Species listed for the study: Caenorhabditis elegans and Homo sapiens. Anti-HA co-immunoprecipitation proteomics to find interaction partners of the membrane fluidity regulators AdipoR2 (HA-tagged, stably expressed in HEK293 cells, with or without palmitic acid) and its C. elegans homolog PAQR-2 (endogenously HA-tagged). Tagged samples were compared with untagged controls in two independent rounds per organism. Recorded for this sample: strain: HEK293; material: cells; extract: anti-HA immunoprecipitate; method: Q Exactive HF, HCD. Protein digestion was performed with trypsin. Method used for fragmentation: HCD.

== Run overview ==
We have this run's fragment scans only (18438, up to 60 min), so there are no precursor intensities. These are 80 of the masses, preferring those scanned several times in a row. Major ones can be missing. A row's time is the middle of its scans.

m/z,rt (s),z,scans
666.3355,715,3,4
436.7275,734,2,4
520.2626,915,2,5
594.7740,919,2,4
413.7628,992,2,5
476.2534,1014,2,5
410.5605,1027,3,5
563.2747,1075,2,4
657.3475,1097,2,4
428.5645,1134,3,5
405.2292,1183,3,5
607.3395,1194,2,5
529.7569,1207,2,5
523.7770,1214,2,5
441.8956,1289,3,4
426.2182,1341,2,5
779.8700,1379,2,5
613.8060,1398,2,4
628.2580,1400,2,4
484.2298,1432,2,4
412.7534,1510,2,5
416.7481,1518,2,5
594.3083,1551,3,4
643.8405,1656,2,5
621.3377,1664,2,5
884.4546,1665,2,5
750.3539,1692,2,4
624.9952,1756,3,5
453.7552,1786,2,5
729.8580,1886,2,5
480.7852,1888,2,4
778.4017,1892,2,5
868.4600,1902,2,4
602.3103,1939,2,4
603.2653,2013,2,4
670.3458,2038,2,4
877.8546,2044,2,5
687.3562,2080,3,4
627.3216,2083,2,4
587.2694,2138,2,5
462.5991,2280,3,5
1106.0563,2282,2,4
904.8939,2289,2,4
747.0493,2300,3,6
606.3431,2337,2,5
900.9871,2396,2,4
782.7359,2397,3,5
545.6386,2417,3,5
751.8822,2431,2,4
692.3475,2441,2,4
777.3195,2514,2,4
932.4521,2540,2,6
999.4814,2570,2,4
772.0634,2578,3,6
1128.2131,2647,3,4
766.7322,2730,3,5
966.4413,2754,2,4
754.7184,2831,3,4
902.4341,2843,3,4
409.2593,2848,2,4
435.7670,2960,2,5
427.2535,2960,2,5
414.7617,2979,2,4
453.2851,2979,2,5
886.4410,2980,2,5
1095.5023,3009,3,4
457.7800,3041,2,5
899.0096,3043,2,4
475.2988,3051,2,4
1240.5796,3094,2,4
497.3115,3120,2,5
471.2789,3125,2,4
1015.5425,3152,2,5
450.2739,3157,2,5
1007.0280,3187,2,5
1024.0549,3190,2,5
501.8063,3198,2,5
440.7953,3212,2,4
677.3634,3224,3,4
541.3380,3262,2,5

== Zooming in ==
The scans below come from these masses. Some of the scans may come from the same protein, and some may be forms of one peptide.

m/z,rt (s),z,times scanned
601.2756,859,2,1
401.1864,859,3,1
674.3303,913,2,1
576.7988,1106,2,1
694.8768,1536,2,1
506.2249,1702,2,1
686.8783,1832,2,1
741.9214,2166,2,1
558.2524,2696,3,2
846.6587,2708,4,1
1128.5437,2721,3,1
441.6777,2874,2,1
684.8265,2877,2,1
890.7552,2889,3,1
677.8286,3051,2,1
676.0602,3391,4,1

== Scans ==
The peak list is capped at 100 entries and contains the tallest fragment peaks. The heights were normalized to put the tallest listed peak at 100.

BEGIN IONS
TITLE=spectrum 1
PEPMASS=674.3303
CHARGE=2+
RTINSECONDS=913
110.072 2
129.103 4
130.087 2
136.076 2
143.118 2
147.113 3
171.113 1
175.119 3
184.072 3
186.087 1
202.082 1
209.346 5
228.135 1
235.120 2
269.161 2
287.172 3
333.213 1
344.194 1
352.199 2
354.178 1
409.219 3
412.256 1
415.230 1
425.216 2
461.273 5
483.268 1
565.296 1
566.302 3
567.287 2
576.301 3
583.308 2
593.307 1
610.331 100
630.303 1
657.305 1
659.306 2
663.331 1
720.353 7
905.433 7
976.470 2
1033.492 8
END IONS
Fragment assignments:
- 147.113: y_1 +K
- 333.213: y_3 +SV
- 461.273: y_5 +GA
- 576.301: y_6 +N[Deamidated]
- 663.331: y_7 +S
- 720.353: y_8 +G
- 905.433: y_10 +GQ
- 976.470: y_11 +A
- 1033.492: y_12 +G
- 202.082: b_3 +GSG
- 129.103: y_1-H2O
- 130.087: y_1-NH3
- 184.072: b_3-H2O
- 354.178: b_5-H2O
- 425.216: b_6-H2O
- 186.087: internal GAG
- 228.135: internal GLG
Rank 1: GSGLGAGQGSN[Deamidated]GASVK (0.99)

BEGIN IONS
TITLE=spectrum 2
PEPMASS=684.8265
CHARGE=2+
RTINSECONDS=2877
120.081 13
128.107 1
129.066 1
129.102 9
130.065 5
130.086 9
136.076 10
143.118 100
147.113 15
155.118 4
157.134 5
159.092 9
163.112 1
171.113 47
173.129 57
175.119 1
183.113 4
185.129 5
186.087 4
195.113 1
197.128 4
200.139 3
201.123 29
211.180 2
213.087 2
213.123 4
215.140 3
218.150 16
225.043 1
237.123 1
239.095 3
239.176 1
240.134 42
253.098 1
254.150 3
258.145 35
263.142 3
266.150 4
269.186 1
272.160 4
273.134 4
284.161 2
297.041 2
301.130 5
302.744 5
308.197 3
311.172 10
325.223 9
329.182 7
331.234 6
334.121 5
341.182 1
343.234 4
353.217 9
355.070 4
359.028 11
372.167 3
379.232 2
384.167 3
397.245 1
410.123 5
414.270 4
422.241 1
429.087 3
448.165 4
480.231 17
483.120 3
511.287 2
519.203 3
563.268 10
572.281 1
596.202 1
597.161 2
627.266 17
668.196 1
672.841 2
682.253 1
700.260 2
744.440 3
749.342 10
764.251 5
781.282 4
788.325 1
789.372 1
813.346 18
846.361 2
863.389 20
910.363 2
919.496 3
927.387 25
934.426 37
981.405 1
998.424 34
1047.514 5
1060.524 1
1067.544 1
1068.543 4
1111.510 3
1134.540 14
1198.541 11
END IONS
Fragment assignments:
- 147.113: y_1 +K
- 218.150: y_2 +A
- 331.234: y_3 +L
- 480.231: y_4 +C[Methylthio]
- 627.266: y_5 +M[Oxidation]
- 813.346: y_6 +W
- 927.387: y_7 +N
- 998.424: y_8 +A
- 1111.510: y_9 +L
- 1198.541: y_10 +S
- 171.113: b_2 +GI
- 258.145: b_3 +S
- 129.102: y_1-H2O
- 130.086: y_1-NH3
- 200.139: y_2-H2O
- 201.123: y_2-NH3
- 563.268: y_5-CH4SO
- 749.342: y_6-CH4SO
- 863.389: y_7-CH4SO
- 910.363: y_7-NH3
- 934.426: y_8-CH4SO
- 981.405: y_8-NH3
- 1047.514: y_9-CH4SO
- 1134.540: y_10-CH4SO
- 240.134: b_3-H2O
- 353.217: b_4-H2O
- 143.118: a_2
- 157.134: internal LA-CO
- 185.129: internal LA
- 186.087: internal AN
- 254.150: internal SLA-H2O
- 272.160: internal SLA
- 273.134: internal NW-CO
- 297.041: internal M[Oxidation]C[Methylthio]
- 301.130: internal NW
- 334.121: internal WM[Oxidation]
- 372.167: internal ANW
- 410.123: internal M[Oxidation]C[Methylthio]L
- 448.165: internal NWM[Oxidation]
- 483.120: internal WM[Oxidation]C[Methylthio]
- 519.203: internal ANWM[Oxidation]
- 596.202: internal WM[Oxidation]C[Methylthio]L
- 597.161: internal NWM[Oxidation]C[Methylthio]
- 159.092: imm. W
Rank 1: GISLANWM[Oxidation]C[Methylthio]LAK (0.99)

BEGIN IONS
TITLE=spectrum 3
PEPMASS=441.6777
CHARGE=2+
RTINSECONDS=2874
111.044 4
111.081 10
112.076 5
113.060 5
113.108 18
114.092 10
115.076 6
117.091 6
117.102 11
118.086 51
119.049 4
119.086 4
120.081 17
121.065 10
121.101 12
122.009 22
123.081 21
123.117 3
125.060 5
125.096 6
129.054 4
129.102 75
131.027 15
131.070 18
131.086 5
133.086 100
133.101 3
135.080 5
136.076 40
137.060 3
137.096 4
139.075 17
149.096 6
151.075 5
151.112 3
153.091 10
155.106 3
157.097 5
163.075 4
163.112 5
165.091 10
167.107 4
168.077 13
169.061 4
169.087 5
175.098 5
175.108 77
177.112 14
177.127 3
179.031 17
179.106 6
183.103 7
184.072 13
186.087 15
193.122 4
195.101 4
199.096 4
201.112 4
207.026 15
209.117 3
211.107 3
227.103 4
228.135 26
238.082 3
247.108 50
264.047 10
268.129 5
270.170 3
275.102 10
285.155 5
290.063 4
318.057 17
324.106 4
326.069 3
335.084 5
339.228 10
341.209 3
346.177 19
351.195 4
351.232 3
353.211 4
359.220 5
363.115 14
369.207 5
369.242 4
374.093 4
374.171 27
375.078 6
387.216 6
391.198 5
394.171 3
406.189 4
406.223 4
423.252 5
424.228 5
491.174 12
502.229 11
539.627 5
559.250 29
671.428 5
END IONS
Fragment assignments:
- 118.086: y_1 +V
- 175.108: y_2 +G
- 324.106: y_3 +C[Methylthio]
- 275.102: b_2 +[Gln->pyro-Glu]-QY
- 374.171: b_3 +V
- 502.229: b_4 +Q
- 559.250: b_5 +G
- 157.097: y_2-H2O
- 363.115: y_4-H2O
- 247.108: a_2
- 346.177: a_3
- 264.047: internal GC[Methylthio]G
- 285.155: internal VQG
- 335.084: internal QGC[Methylthio]
- 391.198: internal YVQ
- 136.076: imm. Y
Rank 1: [Gln->pyro-Glu]-QYVQGC[Methylthio]GV (0.98)

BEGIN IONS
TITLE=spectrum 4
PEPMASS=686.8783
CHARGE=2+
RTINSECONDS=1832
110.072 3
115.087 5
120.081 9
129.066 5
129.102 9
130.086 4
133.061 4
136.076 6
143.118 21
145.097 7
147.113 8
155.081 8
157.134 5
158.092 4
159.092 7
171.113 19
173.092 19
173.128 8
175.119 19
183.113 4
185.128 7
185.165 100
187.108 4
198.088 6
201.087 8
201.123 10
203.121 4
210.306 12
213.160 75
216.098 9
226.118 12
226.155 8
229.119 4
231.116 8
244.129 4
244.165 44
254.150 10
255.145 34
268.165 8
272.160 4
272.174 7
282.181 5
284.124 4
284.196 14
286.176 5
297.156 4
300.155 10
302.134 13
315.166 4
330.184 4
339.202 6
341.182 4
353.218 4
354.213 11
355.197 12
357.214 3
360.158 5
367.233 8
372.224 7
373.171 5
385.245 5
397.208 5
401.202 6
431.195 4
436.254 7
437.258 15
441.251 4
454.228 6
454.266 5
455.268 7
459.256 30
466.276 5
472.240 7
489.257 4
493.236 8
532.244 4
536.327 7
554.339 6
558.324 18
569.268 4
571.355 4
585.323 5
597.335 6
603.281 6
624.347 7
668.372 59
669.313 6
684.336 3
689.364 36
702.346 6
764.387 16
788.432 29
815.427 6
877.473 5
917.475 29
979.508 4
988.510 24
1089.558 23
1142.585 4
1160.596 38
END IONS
Fragment assignments:
- 147.113: y_1 +K
- 244.165: y_2 +P
- 372.224: y_3 +Q
- 459.256: y_4 +S
- 558.324: y_5 +V
- 689.364: y_6 +M
- 788.432: y_7 +V
- 917.475: y_8 +E
- 988.510: y_9 +A
- 1089.558: y_10 +T
- 1160.596: y_11 +A
- 213.160: b_2 +VL
- 284.196: b_3 +A
- 385.245: b_4 +T
- 585.323: b_6 +AE
- 815.427: b_8 +VM
- 129.102: y_1-H2O
- 130.086: y_1-NH3
- 226.155: y_2-H2O
- 354.213: y_3-H2O
- 355.197: y_3-NH3
- 1142.585: y_11-H2O
- 367.233: b_4-H2O
- 185.165: a_2
- 145.097: internal AT-CO
- 155.081: internal AT-H2O
- 157.134: internal LA-CO
- 173.092: internal AT
- 185.128: internal LA
- 187.108: internal VS
- 198.088: internal SQ-H2O
- 201.087: internal AE
- 201.123: internal EV-CO
- 203.121: internal VM-CO
- 216.098: internal SQ
- 226.118: internal QP
- 229.119: internal EV
- 231.116: internal VM
- 244.129: internal ATA
- 268.165: internal LAT-H2O
- 284.124: internal TAE-H2O
- 286.176: internal LAT
- 297.156: internal VSQ-H2O
- 300.155: internal AEV
- 302.134: internal TAE
- 315.166: internal VSQ
- 330.184: internal VMV
- 357.214: internal LATA
- 360.158: internal EVM
- 373.171: internal ATAE
- 401.202: internal TAEV
- 431.195: internal AEVM
Rank 1: VLATAEVMVSQPK (0.99)

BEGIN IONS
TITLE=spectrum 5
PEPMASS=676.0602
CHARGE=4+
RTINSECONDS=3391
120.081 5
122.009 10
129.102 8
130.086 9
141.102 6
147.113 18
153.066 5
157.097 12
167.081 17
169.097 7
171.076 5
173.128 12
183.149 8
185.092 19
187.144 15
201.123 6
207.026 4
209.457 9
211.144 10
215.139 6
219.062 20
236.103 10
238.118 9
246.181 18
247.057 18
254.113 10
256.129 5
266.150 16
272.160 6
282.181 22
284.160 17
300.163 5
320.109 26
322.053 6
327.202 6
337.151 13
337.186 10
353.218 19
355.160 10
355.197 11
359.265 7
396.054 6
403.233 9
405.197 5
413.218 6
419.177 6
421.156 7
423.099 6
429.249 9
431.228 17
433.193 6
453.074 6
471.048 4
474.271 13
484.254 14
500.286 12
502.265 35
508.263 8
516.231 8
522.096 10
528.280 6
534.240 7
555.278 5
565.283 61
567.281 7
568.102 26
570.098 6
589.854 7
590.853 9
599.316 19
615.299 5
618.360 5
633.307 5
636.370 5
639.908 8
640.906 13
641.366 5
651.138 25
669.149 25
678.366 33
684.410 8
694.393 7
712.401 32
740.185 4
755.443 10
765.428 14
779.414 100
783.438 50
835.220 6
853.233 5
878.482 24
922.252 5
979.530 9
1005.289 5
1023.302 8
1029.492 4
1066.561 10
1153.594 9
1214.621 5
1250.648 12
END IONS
Fragment assignments:
- 147.113: y_1 +K
- 246.181: y_2 +V
- 359.265: y_3 +L
- 508.263: y_4 +C[Methylthio]
- 565.283: y_5 +G
- 678.366: y_6 +L
- 779.414: y_7 +T
- 878.482: y_8 +V
- 979.530: y_9 +T
- 1066.561: y_10 +S
- 1153.594: y_11 +S
- 1250.648: y_12 +P
- 169.097: b_2 +AP
- 256.129: b_3 +S
- 355.197: b_4 +V
- 502.265: b_5 +F
- 599.316: b_6 +P
- 712.401: b_7 +L
- 783.438: b_8 +A
- 1029.492: b_10 +PC[Methylthio]
- 129.102: y_1-H2O
- 130.086: y_1-NH3
- 431.228: y_8-NH3++
- 238.118: b_3-H2O
- 337.186: b_4-H2O
- 484.254: b_5-H2O
- 694.393: b_7-H2O
- 765.428: b_8-H2O
- 141.102: a_2
- 327.202: a_4
- 474.271: a_5
- 684.410: a_7
- 755.443: a_8
- 157.097: internal PS-CO
- 167.081: internal PS-H2O
- 173.128: internal TV-CO
- 183.149: internal PL-CO
- 185.092: internal PS
- 187.144: internal TL-CO
- 201.123: internal TV
- 207.026: internal C[Methylthio]G
- 211.144: internal PL
- 215.139: internal TL
- 219.062: internal PC[Methylthio]-CO
- 247.057: internal PC[Methylthio]
- 266.150: internal PSV-H2O
- 272.160: internal TLG
- 282.181: internal PLA
- 284.160: internal PSV
- 320.109: internal LGC[Methylthio]
- 322.053: internal C[Methylthio]GD
- 396.054: internal PC[Methylthio]C[Methylthio]
- 419.177: internal GC[Methylthio]LV
- 421.156: internal TLGC[Methylthio]
- 423.099: internal C[Methylthio]GDT
- 429.249: internal FPLA
- 433.193: internal LGC[Methylthio]L
- 453.074: internal PC[Methylthio]C[Methylthio]G
- 471.048: internal C[Methylthio]C[Methylthio]GD
- 528.280: internal PSVFP
- 568.102: internal PC[Methylthio]C[Methylthio]GD
- 641.366: internal PSVFPL
- 669.149: internal PC[Methylthio]C[Methylthio]GDT
- 120.081: imm. F
Rank 1: APSVFPLAPC[Methylthio]C[Methylthio]GDTPSSTVTLGC[Methylthio]LVK (0.98)

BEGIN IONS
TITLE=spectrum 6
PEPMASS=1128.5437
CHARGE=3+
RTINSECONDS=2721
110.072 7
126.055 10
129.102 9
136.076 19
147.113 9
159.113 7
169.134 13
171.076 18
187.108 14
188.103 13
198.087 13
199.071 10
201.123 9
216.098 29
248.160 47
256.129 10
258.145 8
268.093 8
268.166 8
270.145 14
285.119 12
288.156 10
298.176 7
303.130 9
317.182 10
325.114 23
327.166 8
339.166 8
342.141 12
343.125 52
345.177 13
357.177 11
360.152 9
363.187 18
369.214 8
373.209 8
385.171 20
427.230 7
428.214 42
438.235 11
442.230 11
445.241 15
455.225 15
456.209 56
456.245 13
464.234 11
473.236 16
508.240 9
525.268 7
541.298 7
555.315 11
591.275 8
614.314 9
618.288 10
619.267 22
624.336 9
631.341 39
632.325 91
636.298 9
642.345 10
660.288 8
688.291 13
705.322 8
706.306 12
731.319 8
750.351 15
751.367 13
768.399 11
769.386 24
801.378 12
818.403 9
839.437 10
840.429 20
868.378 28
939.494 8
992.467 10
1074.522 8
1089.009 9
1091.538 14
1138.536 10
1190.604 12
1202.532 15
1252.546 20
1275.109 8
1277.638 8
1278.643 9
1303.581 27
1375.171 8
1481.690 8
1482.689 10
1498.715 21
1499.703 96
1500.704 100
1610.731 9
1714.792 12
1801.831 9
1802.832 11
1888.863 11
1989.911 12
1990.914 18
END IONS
Fragment assignments:
- 147.113: y_1 +K
- 248.160: y_2 +T
- 363.187: y_3 +N[Deamidated]
- 464.234: y_4 +T
- 632.325: y_6 +PA
- 769.386: y_7 +H
- 840.429: y_8 +A
- 939.494: y_9 +V
- 1202.532: y_11 +C[Methylthio]N
- 1303.581: y_12 +T
- 1499.703: y_14 +PV
- 750.351: y_14++
- 1714.792: y_16 +SQ
- 1801.831: y_17 +S
- 1888.863: y_18 +S
- 1989.911: y_19 +T
- 216.098: b_2 +QS
- 303.130: b_3 +S
- 360.152: b_4 +G
- 473.236: b_5 +L
- 636.298: b_6 +Y
- 129.102: y_1-H2O
- 345.177: y_3-H2O
- 614.314: y_6-H2O
- 751.367: y_7-H2O
- 1481.690: y_14-H2O
- 1482.689: y_14-NH3
- 1610.731: y_15-NH3
- 198.087: b_2-H2O
- 199.071: b_2-NH3
- 285.119: b_3-H2O
- 342.141: b_4-H2O
- 343.125: b_4-NH3
- 455.225: b_5-H2O
- 456.209: b_5-NH3
- 618.288: b_6-H2O
- 619.267: b_6-NH3
- 705.322: b_7-H2O
- 706.306: b_7-NH3
- 818.403: b_8-H2O
- 992.467: b_10-H2O
- 1091.538: b_11-H2O
- 1190.604: b_12-H2O
- 1277.638: b_13-H2O
- 188.103: a_2
- 445.241: a_5
- 159.113: internal SV-CO
- 187.108: internal SV
- 201.123: internal SL
- 258.145: internal SGL
- 270.145: internal PAT
- 288.156: internal SLS
- 298.176: internal PVT
- 373.209: internal SSVV
- 385.171: internal PATN[Deamidated]
- 660.288: internal PVTC[Methylthio]NV
- 110.072: imm. H
- 136.076: imm. Y
- 1278.643: b_13-H2O isotope
- 1500.704: y_14 isotope
- 1802.832: y_17 isotope
- 1990.914: y_19 isotope
Rank 1: QSSGLYSLSSVVSVTSSSQPVTC[Methylthio]NVAHPATN[Deamidated]TK (0.99)

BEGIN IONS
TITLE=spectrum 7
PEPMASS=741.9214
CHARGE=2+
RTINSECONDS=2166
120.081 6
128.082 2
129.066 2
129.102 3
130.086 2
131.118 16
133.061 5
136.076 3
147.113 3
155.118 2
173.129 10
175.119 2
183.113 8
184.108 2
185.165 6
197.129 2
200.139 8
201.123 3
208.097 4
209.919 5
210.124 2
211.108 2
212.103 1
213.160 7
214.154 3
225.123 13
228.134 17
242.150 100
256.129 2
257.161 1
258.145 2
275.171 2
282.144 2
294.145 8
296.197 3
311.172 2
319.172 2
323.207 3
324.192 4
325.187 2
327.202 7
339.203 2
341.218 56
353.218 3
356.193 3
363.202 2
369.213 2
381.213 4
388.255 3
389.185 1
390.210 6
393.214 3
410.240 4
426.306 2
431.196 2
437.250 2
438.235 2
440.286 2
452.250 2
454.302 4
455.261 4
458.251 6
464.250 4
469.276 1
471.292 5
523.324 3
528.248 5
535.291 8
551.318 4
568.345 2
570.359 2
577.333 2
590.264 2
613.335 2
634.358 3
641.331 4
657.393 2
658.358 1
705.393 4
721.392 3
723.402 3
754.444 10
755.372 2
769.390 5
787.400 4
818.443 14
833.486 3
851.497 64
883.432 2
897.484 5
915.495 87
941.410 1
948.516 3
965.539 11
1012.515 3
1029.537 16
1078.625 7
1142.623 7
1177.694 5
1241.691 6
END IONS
Fragment assignments:
- 147.113: y_1 +K
- 275.171: y_2 +Q
- 388.255: y_3 +L
- 535.291: y_4 +M[Oxidation]
- 634.358: y_5 +V
- 721.392: y_6 +S
- 818.443: y_7 +P
- 915.495: y_8 +P
- 458.251: y_8++
- 1029.537: y_9 +N
- 1142.623: y_10 +L
- 1241.691: y_11 +V
- 242.150: b_2 +IQ
- 341.218: b_3 +V
- 454.302: b_4 +L
- 568.345: b_5 +N
- 129.102: y_1-H2O
- 130.086: y_1-NH3
- 257.161: y_2-H2O
- 258.145: y_2-NH3
- 471.292: y_4-CH4SO
- 570.359: y_5-CH4SO
- 657.393: y_6-CH4SO
- 754.444: y_7-CH4SO
- 851.497: y_8-CH4SO
- 897.484: y_8-H2O
- 965.539: y_9-CH4SO
- 1012.515: y_9-NH3
- 1078.625: y_10-CH4SO
- 1177.694: y_11-CH4SO
- 225.123: b_2-NH3
- 323.207: b_3-H2O
- 324.192: b_3-NH3
- 551.318: b_5-NH3
- 214.154: a_2
- 426.306: a_4
- 184.108: internal NP-CO
- 185.165: internal VL-CO
- 200.139: internal QV-CO
- 212.103: internal NP
- 213.160: internal VL
- 228.134: internal QV
- 282.144: internal PPS
- 325.187: internal LNP
- 327.202: internal VLN
- 381.213: internal PPSV
- 389.185: internal M[Oxidation]LQ
- 431.196: internal PSVM[Oxidation]
- 455.261: internal QVLN
- 528.248: internal PPSVM[Oxidation]
- 641.331: internal PPSVM[Oxidation]L
Rank 1: IQVLNPPSVM[Oxidation]LQK (0.99)

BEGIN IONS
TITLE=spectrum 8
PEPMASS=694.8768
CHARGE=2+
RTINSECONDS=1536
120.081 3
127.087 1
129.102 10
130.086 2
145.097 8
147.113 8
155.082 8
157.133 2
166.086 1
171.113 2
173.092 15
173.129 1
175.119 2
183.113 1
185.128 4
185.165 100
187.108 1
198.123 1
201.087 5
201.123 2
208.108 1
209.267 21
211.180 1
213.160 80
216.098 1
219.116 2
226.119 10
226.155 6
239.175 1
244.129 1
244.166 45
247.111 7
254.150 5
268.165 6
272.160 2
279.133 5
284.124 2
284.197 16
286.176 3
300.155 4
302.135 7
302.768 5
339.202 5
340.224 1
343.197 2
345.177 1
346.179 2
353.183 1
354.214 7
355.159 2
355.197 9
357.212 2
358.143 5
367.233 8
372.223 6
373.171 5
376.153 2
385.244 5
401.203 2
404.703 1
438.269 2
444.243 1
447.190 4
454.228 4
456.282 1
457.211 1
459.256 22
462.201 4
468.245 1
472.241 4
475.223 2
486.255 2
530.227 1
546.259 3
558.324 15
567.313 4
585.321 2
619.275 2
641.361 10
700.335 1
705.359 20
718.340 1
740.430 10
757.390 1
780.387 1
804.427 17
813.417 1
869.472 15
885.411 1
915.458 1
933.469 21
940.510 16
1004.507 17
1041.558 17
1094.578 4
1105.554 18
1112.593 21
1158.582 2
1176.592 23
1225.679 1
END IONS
Relative to scan 4, the neutral mass is about 16.00 Da heavier. The peaks in common include scan 4's b_3, b_4, b_6, y_1, y_2, y_3, y_4 and y_5. Moved by the same mass: scan 4's y_6 to 705.359, y_7 to 804.427, y_8 to 933.469, y_9 to 1004.507, y_10 to 1105.554.
Fragment assignments:
- 147.113: y_1 +K
- 244.166: y_2 +P
- 372.223: y_3 +Q
- 459.256: y_4 +S
- 558.324: y_5 +V
- 705.359: y_6 +M[Oxidation]
- 353.183: y_6++
- 804.427: y_7 +V
- 933.469: y_8 +E
- 1004.507: y_9 +A
- 1105.554: y_10 +T
- 1176.592: y_11 +A
- 213.160: b_2 +VL
- 284.197: b_3 +A
- 385.244: b_4 +T
- 456.282: b_5 +A
- 585.321: b_6 +E
- 129.102: y_1-H2O
- 130.086: y_1-NH3
- 226.155: y_2-H2O
- 354.214: y_3-H2O
- 355.197: y_3-NH3
- 641.361: y_6-CH4SO
- 740.430: y_7-CH4SO
- 869.472: y_8-CH4SO
- 915.458: y_8-H2O
- 940.510: y_9-CH4SO
- 1041.558: y_10-CH4SO
- 1112.593: y_11-CH4SO
- 1158.582: y_11-H2O
- 1225.679: y_12-CH4SO
- 367.233: b_4-H2O
- 438.269: b_5-H2O
- 567.313: b_6-H2O
- 813.417: b_8-H2O
- 185.165: a_2
- 145.097: internal AT-CO
- 155.082: internal AT-H2O
- 157.133: internal LA-CO
- 173.092: internal AT
- 185.128: internal LA
- 187.108: internal VS
- 198.123: internal QP-CO
- 201.087: internal AE
- 216.098: internal SQ
- 219.116: internal VM[Oxidation]-CO
- 226.119: internal QP
- 244.129: internal ATA
- 247.111: internal VM[Oxidation]
- 268.165: internal LAT-H2O
- 284.124: internal TAE-H2O
- 286.176: internal LAT
- 300.155: internal AEV
- 302.135: internal TAE
- 346.179: internal VM[Oxidation]V
- 357.212: internal LATA
- 358.143: internal EVM[Oxidation]-H2O
- 373.171: internal ATAE
- 376.153: internal EVM[Oxidation]
- 401.203: internal TAEV
- 447.190: internal AEVM[Oxidation]
- 462.201: internal M[Oxidation]VSQ
- 475.223: internal EVM[Oxidation]V
Rank 1: VLATAEVM[Oxidation]VSQPK (0.99)

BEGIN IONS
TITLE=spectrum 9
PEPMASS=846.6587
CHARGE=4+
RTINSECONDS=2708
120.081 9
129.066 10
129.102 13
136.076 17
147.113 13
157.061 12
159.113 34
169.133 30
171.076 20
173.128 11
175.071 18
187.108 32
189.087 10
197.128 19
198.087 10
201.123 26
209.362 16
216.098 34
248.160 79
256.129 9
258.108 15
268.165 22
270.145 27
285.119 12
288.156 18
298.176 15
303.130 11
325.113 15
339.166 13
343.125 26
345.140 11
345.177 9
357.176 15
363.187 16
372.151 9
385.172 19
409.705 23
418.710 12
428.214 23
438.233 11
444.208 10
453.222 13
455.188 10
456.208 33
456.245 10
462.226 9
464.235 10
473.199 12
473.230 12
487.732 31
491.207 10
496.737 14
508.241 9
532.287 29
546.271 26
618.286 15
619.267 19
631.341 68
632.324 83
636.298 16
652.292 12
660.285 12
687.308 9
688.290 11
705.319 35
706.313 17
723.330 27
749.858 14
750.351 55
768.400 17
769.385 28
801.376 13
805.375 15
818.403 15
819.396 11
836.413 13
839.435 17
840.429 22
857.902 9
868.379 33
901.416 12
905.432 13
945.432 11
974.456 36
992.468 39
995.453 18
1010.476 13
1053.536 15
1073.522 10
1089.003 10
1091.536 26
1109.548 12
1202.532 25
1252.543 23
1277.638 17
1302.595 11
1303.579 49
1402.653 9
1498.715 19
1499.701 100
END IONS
The same neutral mass as scan 6, in a different charge state and at about the same time. Shared peaks include that scan's y_4, y_6, y_7, y_8, y_11, y_12, y_14 and y_14++.
Fragment assignments:
- 147.113: y_1 +K
- 248.160: y_2 +T
- 363.187: y_3 +N[Deamidated]
- 464.235: y_4 +T
- 632.324: y_6 +PA
- 769.385: y_7 +H
- 840.429: y_8 +A
- 1053.536: y_10 +NV
- 1202.532: y_11 +C[Methylthio]
- 1303.579: y_12 +T
- 652.292: y_12++
- 1402.653: y_13 +V
- 1499.701: y_14 +P
- 750.351: y_14++
- 857.902: y_16++ +SQ
- 901.416: y_17++ +S
- 995.453: y_19++ +TS
- 216.098: b_2 +QS
- 303.130: b_3 +S
- 473.230: b_5 +GL
- 636.298: b_6 +Y
- 723.330: b_7 +S
- 836.413: b_8 +L
- 1010.476: b_10 +SS
- 1109.548: b_11 +V
- 129.102: y_1-H2O
- 345.177: y_3-H2O
- 805.375: y_15-H2O++
- 198.087: b_2-H2O
- 285.119: b_3-H2O
- 343.125: b_4-NH3
- 456.208: b_5-NH3
- 618.286: b_6-H2O
- 619.267: b_6-NH3
- 705.319: b_7-H2O
- 818.403: b_8-H2O
- 819.396: b_8-NH3
- 905.432: b_9-H2O
- 992.468: b_10-H2O
- 1091.536: b_11-H2O
- 1277.638: b_13-H2O
- 157.061: internal SS-H2O
- 159.113: internal SV-CO
- 169.133: internal PV-CO
- 171.076: internal TS-H2O
- 173.128: internal SL-CO
- 175.071: internal SS
- 187.108: internal SV
- 189.087: internal TS
- 197.128: internal PV
- 201.123: internal SL
- 270.145: internal PAT
- 288.156: internal SLS
- 298.176: internal PVT
- 385.172: internal PATN[Deamidated]
- 660.285: internal PVTC[Methylthio]NV
- 136.076: imm. Y
Rank 1: QSSGLYSLSSVVSVTSSSQPVTC[Methylthio]NVAHPATN[Deamidated]TK (0.98)

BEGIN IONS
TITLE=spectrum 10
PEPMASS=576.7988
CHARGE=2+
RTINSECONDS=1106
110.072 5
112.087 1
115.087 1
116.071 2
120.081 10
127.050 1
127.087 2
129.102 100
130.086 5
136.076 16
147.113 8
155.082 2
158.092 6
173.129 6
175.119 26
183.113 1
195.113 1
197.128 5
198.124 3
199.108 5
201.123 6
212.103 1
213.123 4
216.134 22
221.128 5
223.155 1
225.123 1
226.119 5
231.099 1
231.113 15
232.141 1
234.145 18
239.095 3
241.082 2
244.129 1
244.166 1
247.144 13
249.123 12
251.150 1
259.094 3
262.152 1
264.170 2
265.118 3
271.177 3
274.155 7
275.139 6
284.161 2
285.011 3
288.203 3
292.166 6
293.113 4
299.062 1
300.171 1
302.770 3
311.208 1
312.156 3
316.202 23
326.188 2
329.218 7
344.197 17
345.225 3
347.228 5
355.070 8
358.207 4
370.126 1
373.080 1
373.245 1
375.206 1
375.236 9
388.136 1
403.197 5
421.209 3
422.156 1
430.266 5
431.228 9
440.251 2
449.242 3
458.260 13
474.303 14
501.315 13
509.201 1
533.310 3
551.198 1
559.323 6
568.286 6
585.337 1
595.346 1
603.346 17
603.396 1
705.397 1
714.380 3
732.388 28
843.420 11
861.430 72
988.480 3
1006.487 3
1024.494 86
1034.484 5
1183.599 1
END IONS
Fragment assignments:
- 175.119: y_1 +R
- 288.203: y_2 +L
- 375.236: y_3 +S
- 474.303: y_4 +V
- 603.346: y_5 +E
- 732.388: y_6 +E
- 861.430: y_7 +E
- 1024.494: y_8 +Y
- 292.166: b_2 +KY
- 421.209: b_3 +E
- 158.092: y_1-NH3
- 271.177: y_2-NH3
- 358.207: y_3-NH3
- 585.337: y_5-H2O
- 714.380: y_6-H2O
- 843.420: y_7-H2O
- 1006.487: y_8-H2O
- 274.155: b_2-H2O
- 275.139: b_2-NH3
- 403.197: b_3-H2O
- 264.170: a_2
- 568.286: precursor-NH3++
- 173.129: internal SL-CO
- 183.113: internal SL-H2O
- 201.123: internal SL
- 231.099: internal EE-CO
- 241.082: internal EE-H2O
- 259.094: internal EE
- 265.118: internal YE-CO
- 293.113: internal YE
- 370.126: internal EEE-H2O
- 388.136: internal EEE
- 422.156: internal YEE
- 551.198: internal YEEE
- 112.087: imm. R-NH3
- 136.076: imm. Y
Rank 1: KYEEEVSLR (0.99)

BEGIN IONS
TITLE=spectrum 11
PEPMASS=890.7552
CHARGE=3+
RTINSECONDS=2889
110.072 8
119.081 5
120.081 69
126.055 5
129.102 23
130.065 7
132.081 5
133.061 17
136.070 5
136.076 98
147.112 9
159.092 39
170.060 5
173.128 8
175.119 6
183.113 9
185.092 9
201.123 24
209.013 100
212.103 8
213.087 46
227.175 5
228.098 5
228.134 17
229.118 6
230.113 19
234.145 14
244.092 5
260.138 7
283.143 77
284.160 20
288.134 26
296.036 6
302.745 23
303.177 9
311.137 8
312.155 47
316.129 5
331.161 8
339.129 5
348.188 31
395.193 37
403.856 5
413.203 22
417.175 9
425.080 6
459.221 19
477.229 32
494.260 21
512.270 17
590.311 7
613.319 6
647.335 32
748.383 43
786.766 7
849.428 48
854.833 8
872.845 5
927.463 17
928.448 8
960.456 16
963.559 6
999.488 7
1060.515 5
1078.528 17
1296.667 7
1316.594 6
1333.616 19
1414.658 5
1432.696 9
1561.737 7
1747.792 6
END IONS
Fragment assignments:
- 147.112: y_1 +K
- 234.145: y_2 +S
- 348.188: y_3 +N
- 477.229: y_4 +E
- 590.311: y_5 +I
- 647.335: y_6 +G
- 748.383: y_7 +T
- 849.428: y_8 +T
- 1078.528: y_10 +TQ
- 1333.616: y_13 +D[Dehydrated]GT
- 1432.696: y_14 +V
- 1561.737: y_15 +E
- 1747.792: y_16 +W
- 311.137: b_2 +YF
- 129.102: y_1-H2O
- 331.161: y_3-NH3
- 459.221: y_4-H2O
- 230.113: y_4-H2O++
- 960.456: y_9-NH3
- 1060.515: y_10-H2O
- 1316.594: y_13-NH3
- 1414.658: y_14-H2O
- 283.143: a_2
- 173.128: internal VT-CO
- 183.113: internal VT-H2O
- 185.092: internal PD-CO
- 201.123: internal VT
- 213.087: internal PD
- 229.118: internal EV
- 244.092: internal EN
- 260.138: internal TW-CO
- 288.134: internal TW
- 312.155: internal PDV
- 316.129: internal WE
- 413.203: internal PDVT
- 417.175: internal TWE
- 512.270: internal PDVTV
- 613.319: internal PDVTVT
- 120.081: imm. F
- 136.076: imm. Y
- 159.092: imm. W
Rank 1: YFPDVTVTWEVD[Dehydrated]GTTQTTGIENSK (0.65); else YFPDVTVTWEVDGT[Dehydrated]TQTTGIENSK (0.20); else none of these (0.15)
Same sequence; the site is what is uncertain.

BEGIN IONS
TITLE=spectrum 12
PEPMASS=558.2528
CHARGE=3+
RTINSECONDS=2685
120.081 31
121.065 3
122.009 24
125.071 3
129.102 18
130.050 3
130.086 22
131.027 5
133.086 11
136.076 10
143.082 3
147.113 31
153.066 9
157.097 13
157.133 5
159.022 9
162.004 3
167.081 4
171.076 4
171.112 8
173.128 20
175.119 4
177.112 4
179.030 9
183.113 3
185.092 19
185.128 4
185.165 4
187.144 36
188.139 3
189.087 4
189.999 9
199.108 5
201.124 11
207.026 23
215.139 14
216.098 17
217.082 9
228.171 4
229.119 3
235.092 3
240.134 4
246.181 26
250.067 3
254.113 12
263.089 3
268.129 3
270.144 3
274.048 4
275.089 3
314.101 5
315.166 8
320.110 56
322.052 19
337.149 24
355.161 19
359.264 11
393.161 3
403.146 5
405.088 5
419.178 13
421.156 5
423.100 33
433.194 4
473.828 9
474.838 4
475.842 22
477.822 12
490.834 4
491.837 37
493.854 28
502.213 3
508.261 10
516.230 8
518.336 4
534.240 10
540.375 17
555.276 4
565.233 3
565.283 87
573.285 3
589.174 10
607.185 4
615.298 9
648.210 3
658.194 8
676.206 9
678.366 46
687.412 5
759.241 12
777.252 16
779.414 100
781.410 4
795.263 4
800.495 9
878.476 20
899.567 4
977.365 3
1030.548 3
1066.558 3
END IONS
Compared with scan 5, the neutral mass is about 1028.48 Da lighter. The peaks in common include scan 5's y_2, y_3, y_4, y_5, y_6, y_7, y_8 and y_10.
Fragment assignments:
- 147.113: y_1 +K
- 246.181: y_2 +V
- 359.264: y_3 +L
- 508.261: y_4 +C[Methylthio]
- 565.283: y_5 +G
- 678.366: y_6 +L
- 779.414: y_7 +T
- 878.476: y_8 +V
- 1066.558: y_10 +ST
- 207.026: b_2 +C[Methylthio]G
- 322.052: b_3 +D
- 423.100: b_4 +T
- 607.185: b_6 +PS
- 795.263: b_8 +ST
- 129.102: y_1-H2O
- 130.086: y_1-NH3
- 228.171: y_2-H2O
- 405.088: b_4-H2O
- 589.174: b_6-H2O
- 676.206: b_7-H2O
- 777.252: b_8-H2O
- 977.365: b_10-H2O
- 122.009: a_1
- 179.030: a_2
- 157.097: internal PS-CO
- 167.081: internal PS-H2O
- 171.076: internal ST-H2O
- 171.112: internal LG
- 173.128: internal TV-CO
- 183.113: internal TV-H2O
- 185.092: internal PS
- 187.144: internal TL-CO
- 189.087: internal ST
- 199.108: internal TP
- 201.124: internal TV
- 215.139: internal TL
- 217.082: internal DT
- 235.092: internal C[Methylthio]L-CO
- 263.089: internal C[Methylthio]L
- 320.110: internal LGC[Methylthio]
- 419.178: internal GC[Methylthio]LV
- 421.156: internal TLGC[Methylthio]
- 433.194: internal LGC[Methylthio]L
- 573.285: internal PSSTVT
Rank 1: C[Methylthio]GDTPSSTVTLGC[Methylthio]LVK (0.99)

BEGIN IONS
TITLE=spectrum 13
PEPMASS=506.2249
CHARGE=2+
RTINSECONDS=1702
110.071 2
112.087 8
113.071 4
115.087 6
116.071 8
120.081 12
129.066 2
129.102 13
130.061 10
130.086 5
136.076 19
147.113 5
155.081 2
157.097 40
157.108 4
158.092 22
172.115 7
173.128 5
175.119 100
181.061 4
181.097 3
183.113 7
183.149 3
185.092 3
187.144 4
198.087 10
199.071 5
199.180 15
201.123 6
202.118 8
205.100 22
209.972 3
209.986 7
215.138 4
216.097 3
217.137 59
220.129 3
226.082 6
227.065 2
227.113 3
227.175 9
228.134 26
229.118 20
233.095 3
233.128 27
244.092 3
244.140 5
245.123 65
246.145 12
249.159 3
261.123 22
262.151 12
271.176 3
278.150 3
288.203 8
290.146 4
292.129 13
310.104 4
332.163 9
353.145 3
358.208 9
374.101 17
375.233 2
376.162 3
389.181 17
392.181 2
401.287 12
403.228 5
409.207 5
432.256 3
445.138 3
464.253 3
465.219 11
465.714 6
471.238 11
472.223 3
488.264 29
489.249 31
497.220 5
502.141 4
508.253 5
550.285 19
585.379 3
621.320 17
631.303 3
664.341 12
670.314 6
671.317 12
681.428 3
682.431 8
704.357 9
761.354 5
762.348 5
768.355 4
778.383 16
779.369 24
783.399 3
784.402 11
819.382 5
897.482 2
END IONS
Fragment assignments:
- 175.119: y_1 +R
- 288.203: y_2 +I
- 401.287: y_3 +L
- 550.285: y_4 +C[Methylthio]
- 621.320: y_5 +A
- 768.355: y_6 +M[Oxidation]
- 244.092: b_2 +QD
- 157.108: y_1-H2O
- 158.092: y_1-NH3
- 271.176: y_2-NH3
- 704.357: y_6-CH4SO
- 819.382: y_7-CH4SO
- 226.082: b_2-H2O
- 227.065: b_2-NH3
- 374.101: b_3-NH3
- 445.138: b_4-NH3
- 216.097: a_2
- 497.220: precursor-H2O++
- 112.087: imm. R-NH3
Rank 1: QDM[Oxidation]AC[Methylthio]LIR (0.99)

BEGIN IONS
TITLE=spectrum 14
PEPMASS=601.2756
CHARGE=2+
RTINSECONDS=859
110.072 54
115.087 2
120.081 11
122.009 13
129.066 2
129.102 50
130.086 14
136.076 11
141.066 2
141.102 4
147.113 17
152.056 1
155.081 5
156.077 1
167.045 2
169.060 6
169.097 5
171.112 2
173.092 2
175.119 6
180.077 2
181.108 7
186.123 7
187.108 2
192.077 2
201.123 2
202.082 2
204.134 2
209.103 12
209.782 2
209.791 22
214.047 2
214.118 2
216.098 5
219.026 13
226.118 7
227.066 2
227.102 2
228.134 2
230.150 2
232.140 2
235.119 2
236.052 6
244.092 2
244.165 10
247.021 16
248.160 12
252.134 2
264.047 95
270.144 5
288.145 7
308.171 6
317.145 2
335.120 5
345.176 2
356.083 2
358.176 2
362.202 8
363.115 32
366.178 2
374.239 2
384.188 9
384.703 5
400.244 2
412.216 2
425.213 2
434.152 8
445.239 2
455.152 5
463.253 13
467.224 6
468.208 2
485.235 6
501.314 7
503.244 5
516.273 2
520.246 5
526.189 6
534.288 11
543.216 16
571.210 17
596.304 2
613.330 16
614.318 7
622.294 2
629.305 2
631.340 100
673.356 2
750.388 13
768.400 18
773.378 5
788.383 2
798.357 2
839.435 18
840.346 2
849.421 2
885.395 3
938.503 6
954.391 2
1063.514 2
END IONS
Fragment assignments:
- 147.113: y_1 +K
- 248.160: y_2 +T
- 362.202: y_3 +N
- 463.253: y_4 +T
- 534.288: y_5 +A
- 631.340: y_6 +P
- 768.400: y_7 +H
- 384.703: y_7++
- 839.435: y_8 +A
- 938.503: y_9 +V
- 264.047: b_2 +C[Methylthio]N
- 363.115: b_3 +V
- 434.152: b_4 +A
- 571.210: b_5 +H
- 840.346: b_8 +PAT
- 954.391: b_9 +N
- 129.102: y_1-H2O
- 130.086: y_1-NH3
- 230.150: y_2-H2O
- 345.176: y_3-NH3
- 445.239: y_4-H2O
- 516.273: y_5-H2O
- 613.330: y_6-H2O
- 614.318: y_6-NH3
- 750.388: y_7-H2O
- 247.021: b_2-NH3
- 122.009: a_1
- 236.052: a_2
- 335.120: a_3
- 543.216: a_5
- 141.102: internal PA-CO
- 155.081: internal AT-H2O
- 169.097: internal PA
- 171.112: internal VA
- 173.092: internal AT
- 181.108: internal AH-CO
- 186.123: internal NV-CO
- 209.103: internal AH
- 214.118: internal NV
- 216.098: internal TN
- 235.119: internal HP
- 252.134: internal PAT-H2O
- 270.144: internal PAT
- 308.171: internal VAH
- 317.145: internal TNT
- 384.188: internal PATN
- 485.235: internal PATNT
- 110.072: imm. H
Rank 1: C[Methylthio]NVAHPATNTK (0.99)

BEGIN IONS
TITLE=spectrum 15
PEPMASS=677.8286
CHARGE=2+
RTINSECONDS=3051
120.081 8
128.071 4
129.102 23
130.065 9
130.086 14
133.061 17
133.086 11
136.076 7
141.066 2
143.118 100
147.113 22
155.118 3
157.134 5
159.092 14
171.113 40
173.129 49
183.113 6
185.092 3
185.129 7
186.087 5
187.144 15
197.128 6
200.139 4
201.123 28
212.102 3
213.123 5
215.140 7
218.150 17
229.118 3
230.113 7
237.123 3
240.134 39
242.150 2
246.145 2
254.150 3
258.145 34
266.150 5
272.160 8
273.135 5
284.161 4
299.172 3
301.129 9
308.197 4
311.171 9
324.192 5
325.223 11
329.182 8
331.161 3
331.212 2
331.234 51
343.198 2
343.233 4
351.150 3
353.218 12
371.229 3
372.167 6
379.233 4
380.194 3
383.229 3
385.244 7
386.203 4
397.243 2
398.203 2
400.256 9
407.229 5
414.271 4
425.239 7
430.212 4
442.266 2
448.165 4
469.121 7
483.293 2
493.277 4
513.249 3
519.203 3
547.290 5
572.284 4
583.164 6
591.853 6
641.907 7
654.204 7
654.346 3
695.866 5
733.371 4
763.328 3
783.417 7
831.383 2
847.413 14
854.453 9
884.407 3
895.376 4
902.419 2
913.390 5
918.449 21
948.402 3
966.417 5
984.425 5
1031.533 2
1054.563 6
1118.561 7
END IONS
Against scan 2, the neutral mass is about 14.00 Da lighter. Shared peaks include that scan's b_2, b_3, y_1, y_2 and y_3. Shifted by that mass: scan 2's y_7 to 913.390, y_8 to 984.425.
Fragment assignments:
- 147.113: y_1 +K
- 218.150: y_2 +A
- 331.234: y_3 +L
- 913.390: y_7
- 984.425: y_8 +A
- 171.113: b_2 +GI
- 258.145: b_3 +S
- 371.229: b_4 +L
- 442.266: b_5 +A
- 129.102: y_1-H2O
- 130.086: y_1-NH3
- 200.139: y_2-H2O
- 201.123: y_2-NH3
- 240.134: b_3-H2O
- 353.218: b_4-H2O
- 143.118: a_2
- 343.233: a_4
- 414.271: a_5
- 157.134: internal LA-CO
- 185.129: internal LA
- 186.087: internal AN
- 254.150: internal SLA-H2O
- 272.160: internal SLA
- 273.135: internal NW-CO
- 299.172: internal LAN
- 301.129: internal NW
- 372.167: internal ANW
- 385.244: internal ISLA
- 386.203: internal SLAN
- 469.121: internal WMC[Trioxidation]
- 583.164: internal NWMC[Trioxidation]
- 159.092: imm. W
Rank 1: GISLANWMC[Trioxidation]LAK (0.85); else none of these (0.15)

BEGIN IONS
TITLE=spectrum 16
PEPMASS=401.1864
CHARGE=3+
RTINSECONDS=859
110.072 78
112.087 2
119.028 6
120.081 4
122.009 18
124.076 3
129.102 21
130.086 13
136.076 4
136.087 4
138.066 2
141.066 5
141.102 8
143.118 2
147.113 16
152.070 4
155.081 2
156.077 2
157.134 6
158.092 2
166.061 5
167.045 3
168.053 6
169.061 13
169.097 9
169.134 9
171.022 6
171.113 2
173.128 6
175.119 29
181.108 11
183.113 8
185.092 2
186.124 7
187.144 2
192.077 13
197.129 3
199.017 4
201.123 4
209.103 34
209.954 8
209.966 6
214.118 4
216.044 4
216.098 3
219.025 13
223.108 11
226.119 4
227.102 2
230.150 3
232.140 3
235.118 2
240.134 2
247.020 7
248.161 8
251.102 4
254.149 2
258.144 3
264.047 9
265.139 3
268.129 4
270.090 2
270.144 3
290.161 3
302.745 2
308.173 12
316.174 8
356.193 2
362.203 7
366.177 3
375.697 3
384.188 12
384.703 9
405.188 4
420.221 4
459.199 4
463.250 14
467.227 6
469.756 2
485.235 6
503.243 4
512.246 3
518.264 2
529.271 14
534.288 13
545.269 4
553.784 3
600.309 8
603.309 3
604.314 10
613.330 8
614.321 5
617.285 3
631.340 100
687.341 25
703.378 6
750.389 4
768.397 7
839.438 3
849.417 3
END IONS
Same neutral mass as scan 14, in a different charge state and at about the same time. Recurring here: scan 14's y_2, y_3, y_4, y_5, y_6, y_7, y_7++ and y_8.
Fragment assignments:
- 147.113: y_1 +K
- 248.161: y_2 +T
- 362.203: y_3 +N
- 463.250: y_4 +T
- 534.288: y_5 +A
- 631.340: y_6 +P
- 316.174: y_6++
- 768.397: y_7 +H
- 384.703: y_7++
- 839.438: y_8 +A
- 420.221: y_8++
- 469.756: y_9++ +V
- 264.047: b_2 +C[Methylthio]N
- 129.102: y_1-H2O
- 130.086: y_1-NH3
- 230.150: y_2-H2O
- 613.330: y_6-H2O
- 750.389: y_7-H2O
- 375.697: y_7-H2O++
- 518.264: y_10-NH3++
- 247.020: b_2-NH3
- 122.009: a_1
- 141.102: internal PA-CO
- 143.118: internal VA-CO
- 169.097: internal PA
- 171.113: internal VA
- 181.108: internal AH-CO
- 186.124: internal NV-CO
- 209.103: internal AH
- 214.118: internal NV
- 216.098: internal TN
- 235.118: internal HP
- 270.144: internal PAT
- 308.173: internal VAH
- 384.188: internal PATN
- 485.235: internal PATNT
- 110.072: imm. H
Rank 1: C[Methylthio]NVAHPATNTK (0.99)

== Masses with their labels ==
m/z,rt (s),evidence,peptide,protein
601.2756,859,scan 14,C[Methylthio]NVAHPATNTK,-
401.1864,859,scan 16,C[Methylthio]NVAHPATNTK,-
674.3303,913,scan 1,GSGLGAGQGSN[Deamidated]GASVK,KPLCE
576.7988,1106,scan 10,KYEEEVSLR,"KRT86 (or a close relative), a contaminant"
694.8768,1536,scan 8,VLATAEVM[Oxidation]VSQPK,BPIFB4
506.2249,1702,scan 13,QDM[Oxidation]AC[Methylthio]LIR,"KRT86 (or a close relative), a contaminant"
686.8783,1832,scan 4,VLATAEVMVSQPK,BPIFB4
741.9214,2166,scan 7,IQVLNPPSVM[Oxidation]LQK,BPIFB4
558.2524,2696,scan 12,C[Methylthio]GDTPSSTVTLGC[Methylthio]LVK,-
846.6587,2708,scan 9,QSSGLYSLSSVVSVTSSSQPVTC[Methylthio]NVAHPATN[Deamidated]TK,-
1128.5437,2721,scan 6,QSSGLYSLSSVVSVTSSSQPVTC[Methylthio]NVAHPATN[Deamidated]TK,-
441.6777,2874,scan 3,[Gln->pyro-Glu]-QYVQGC[Methylthio]GV,LYZ
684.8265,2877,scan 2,GISLANWM[Oxidation]C[Methylthio]LAK,LYZ
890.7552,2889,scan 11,YFPDVTVTWEVD[Dehydrated]GTTQTTGIENSK (site uncertain),-
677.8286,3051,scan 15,GISLANWMC[Trioxidation]LAK,LYZ
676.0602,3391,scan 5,APSVFPLAPC[Methylthio]C[Methylthio]GDTPSSTVTLGC[Methylthio]LVK,-

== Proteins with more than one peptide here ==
- Scans 2, 3 and 15: 2 peptides of Lysozyme C (LYZ, P61626). These scans cover residues 40-51 and 141-148 of its 148 residues.
- Scans 4, 7 and 8: 2 peptides of BPI fold-containing family B member 4 (BPIFB4, P59827). These scans cover residues 481-493 and 500-512 of its 614 residues.
- Scans 10 and 13: 2 peptides of Keratin, type II cuticular Hb6 (KRT86, O43790), a common contaminant. These scans cover residues 193-201 and 380-387 of its 486 residues. Each could also come from a close relative.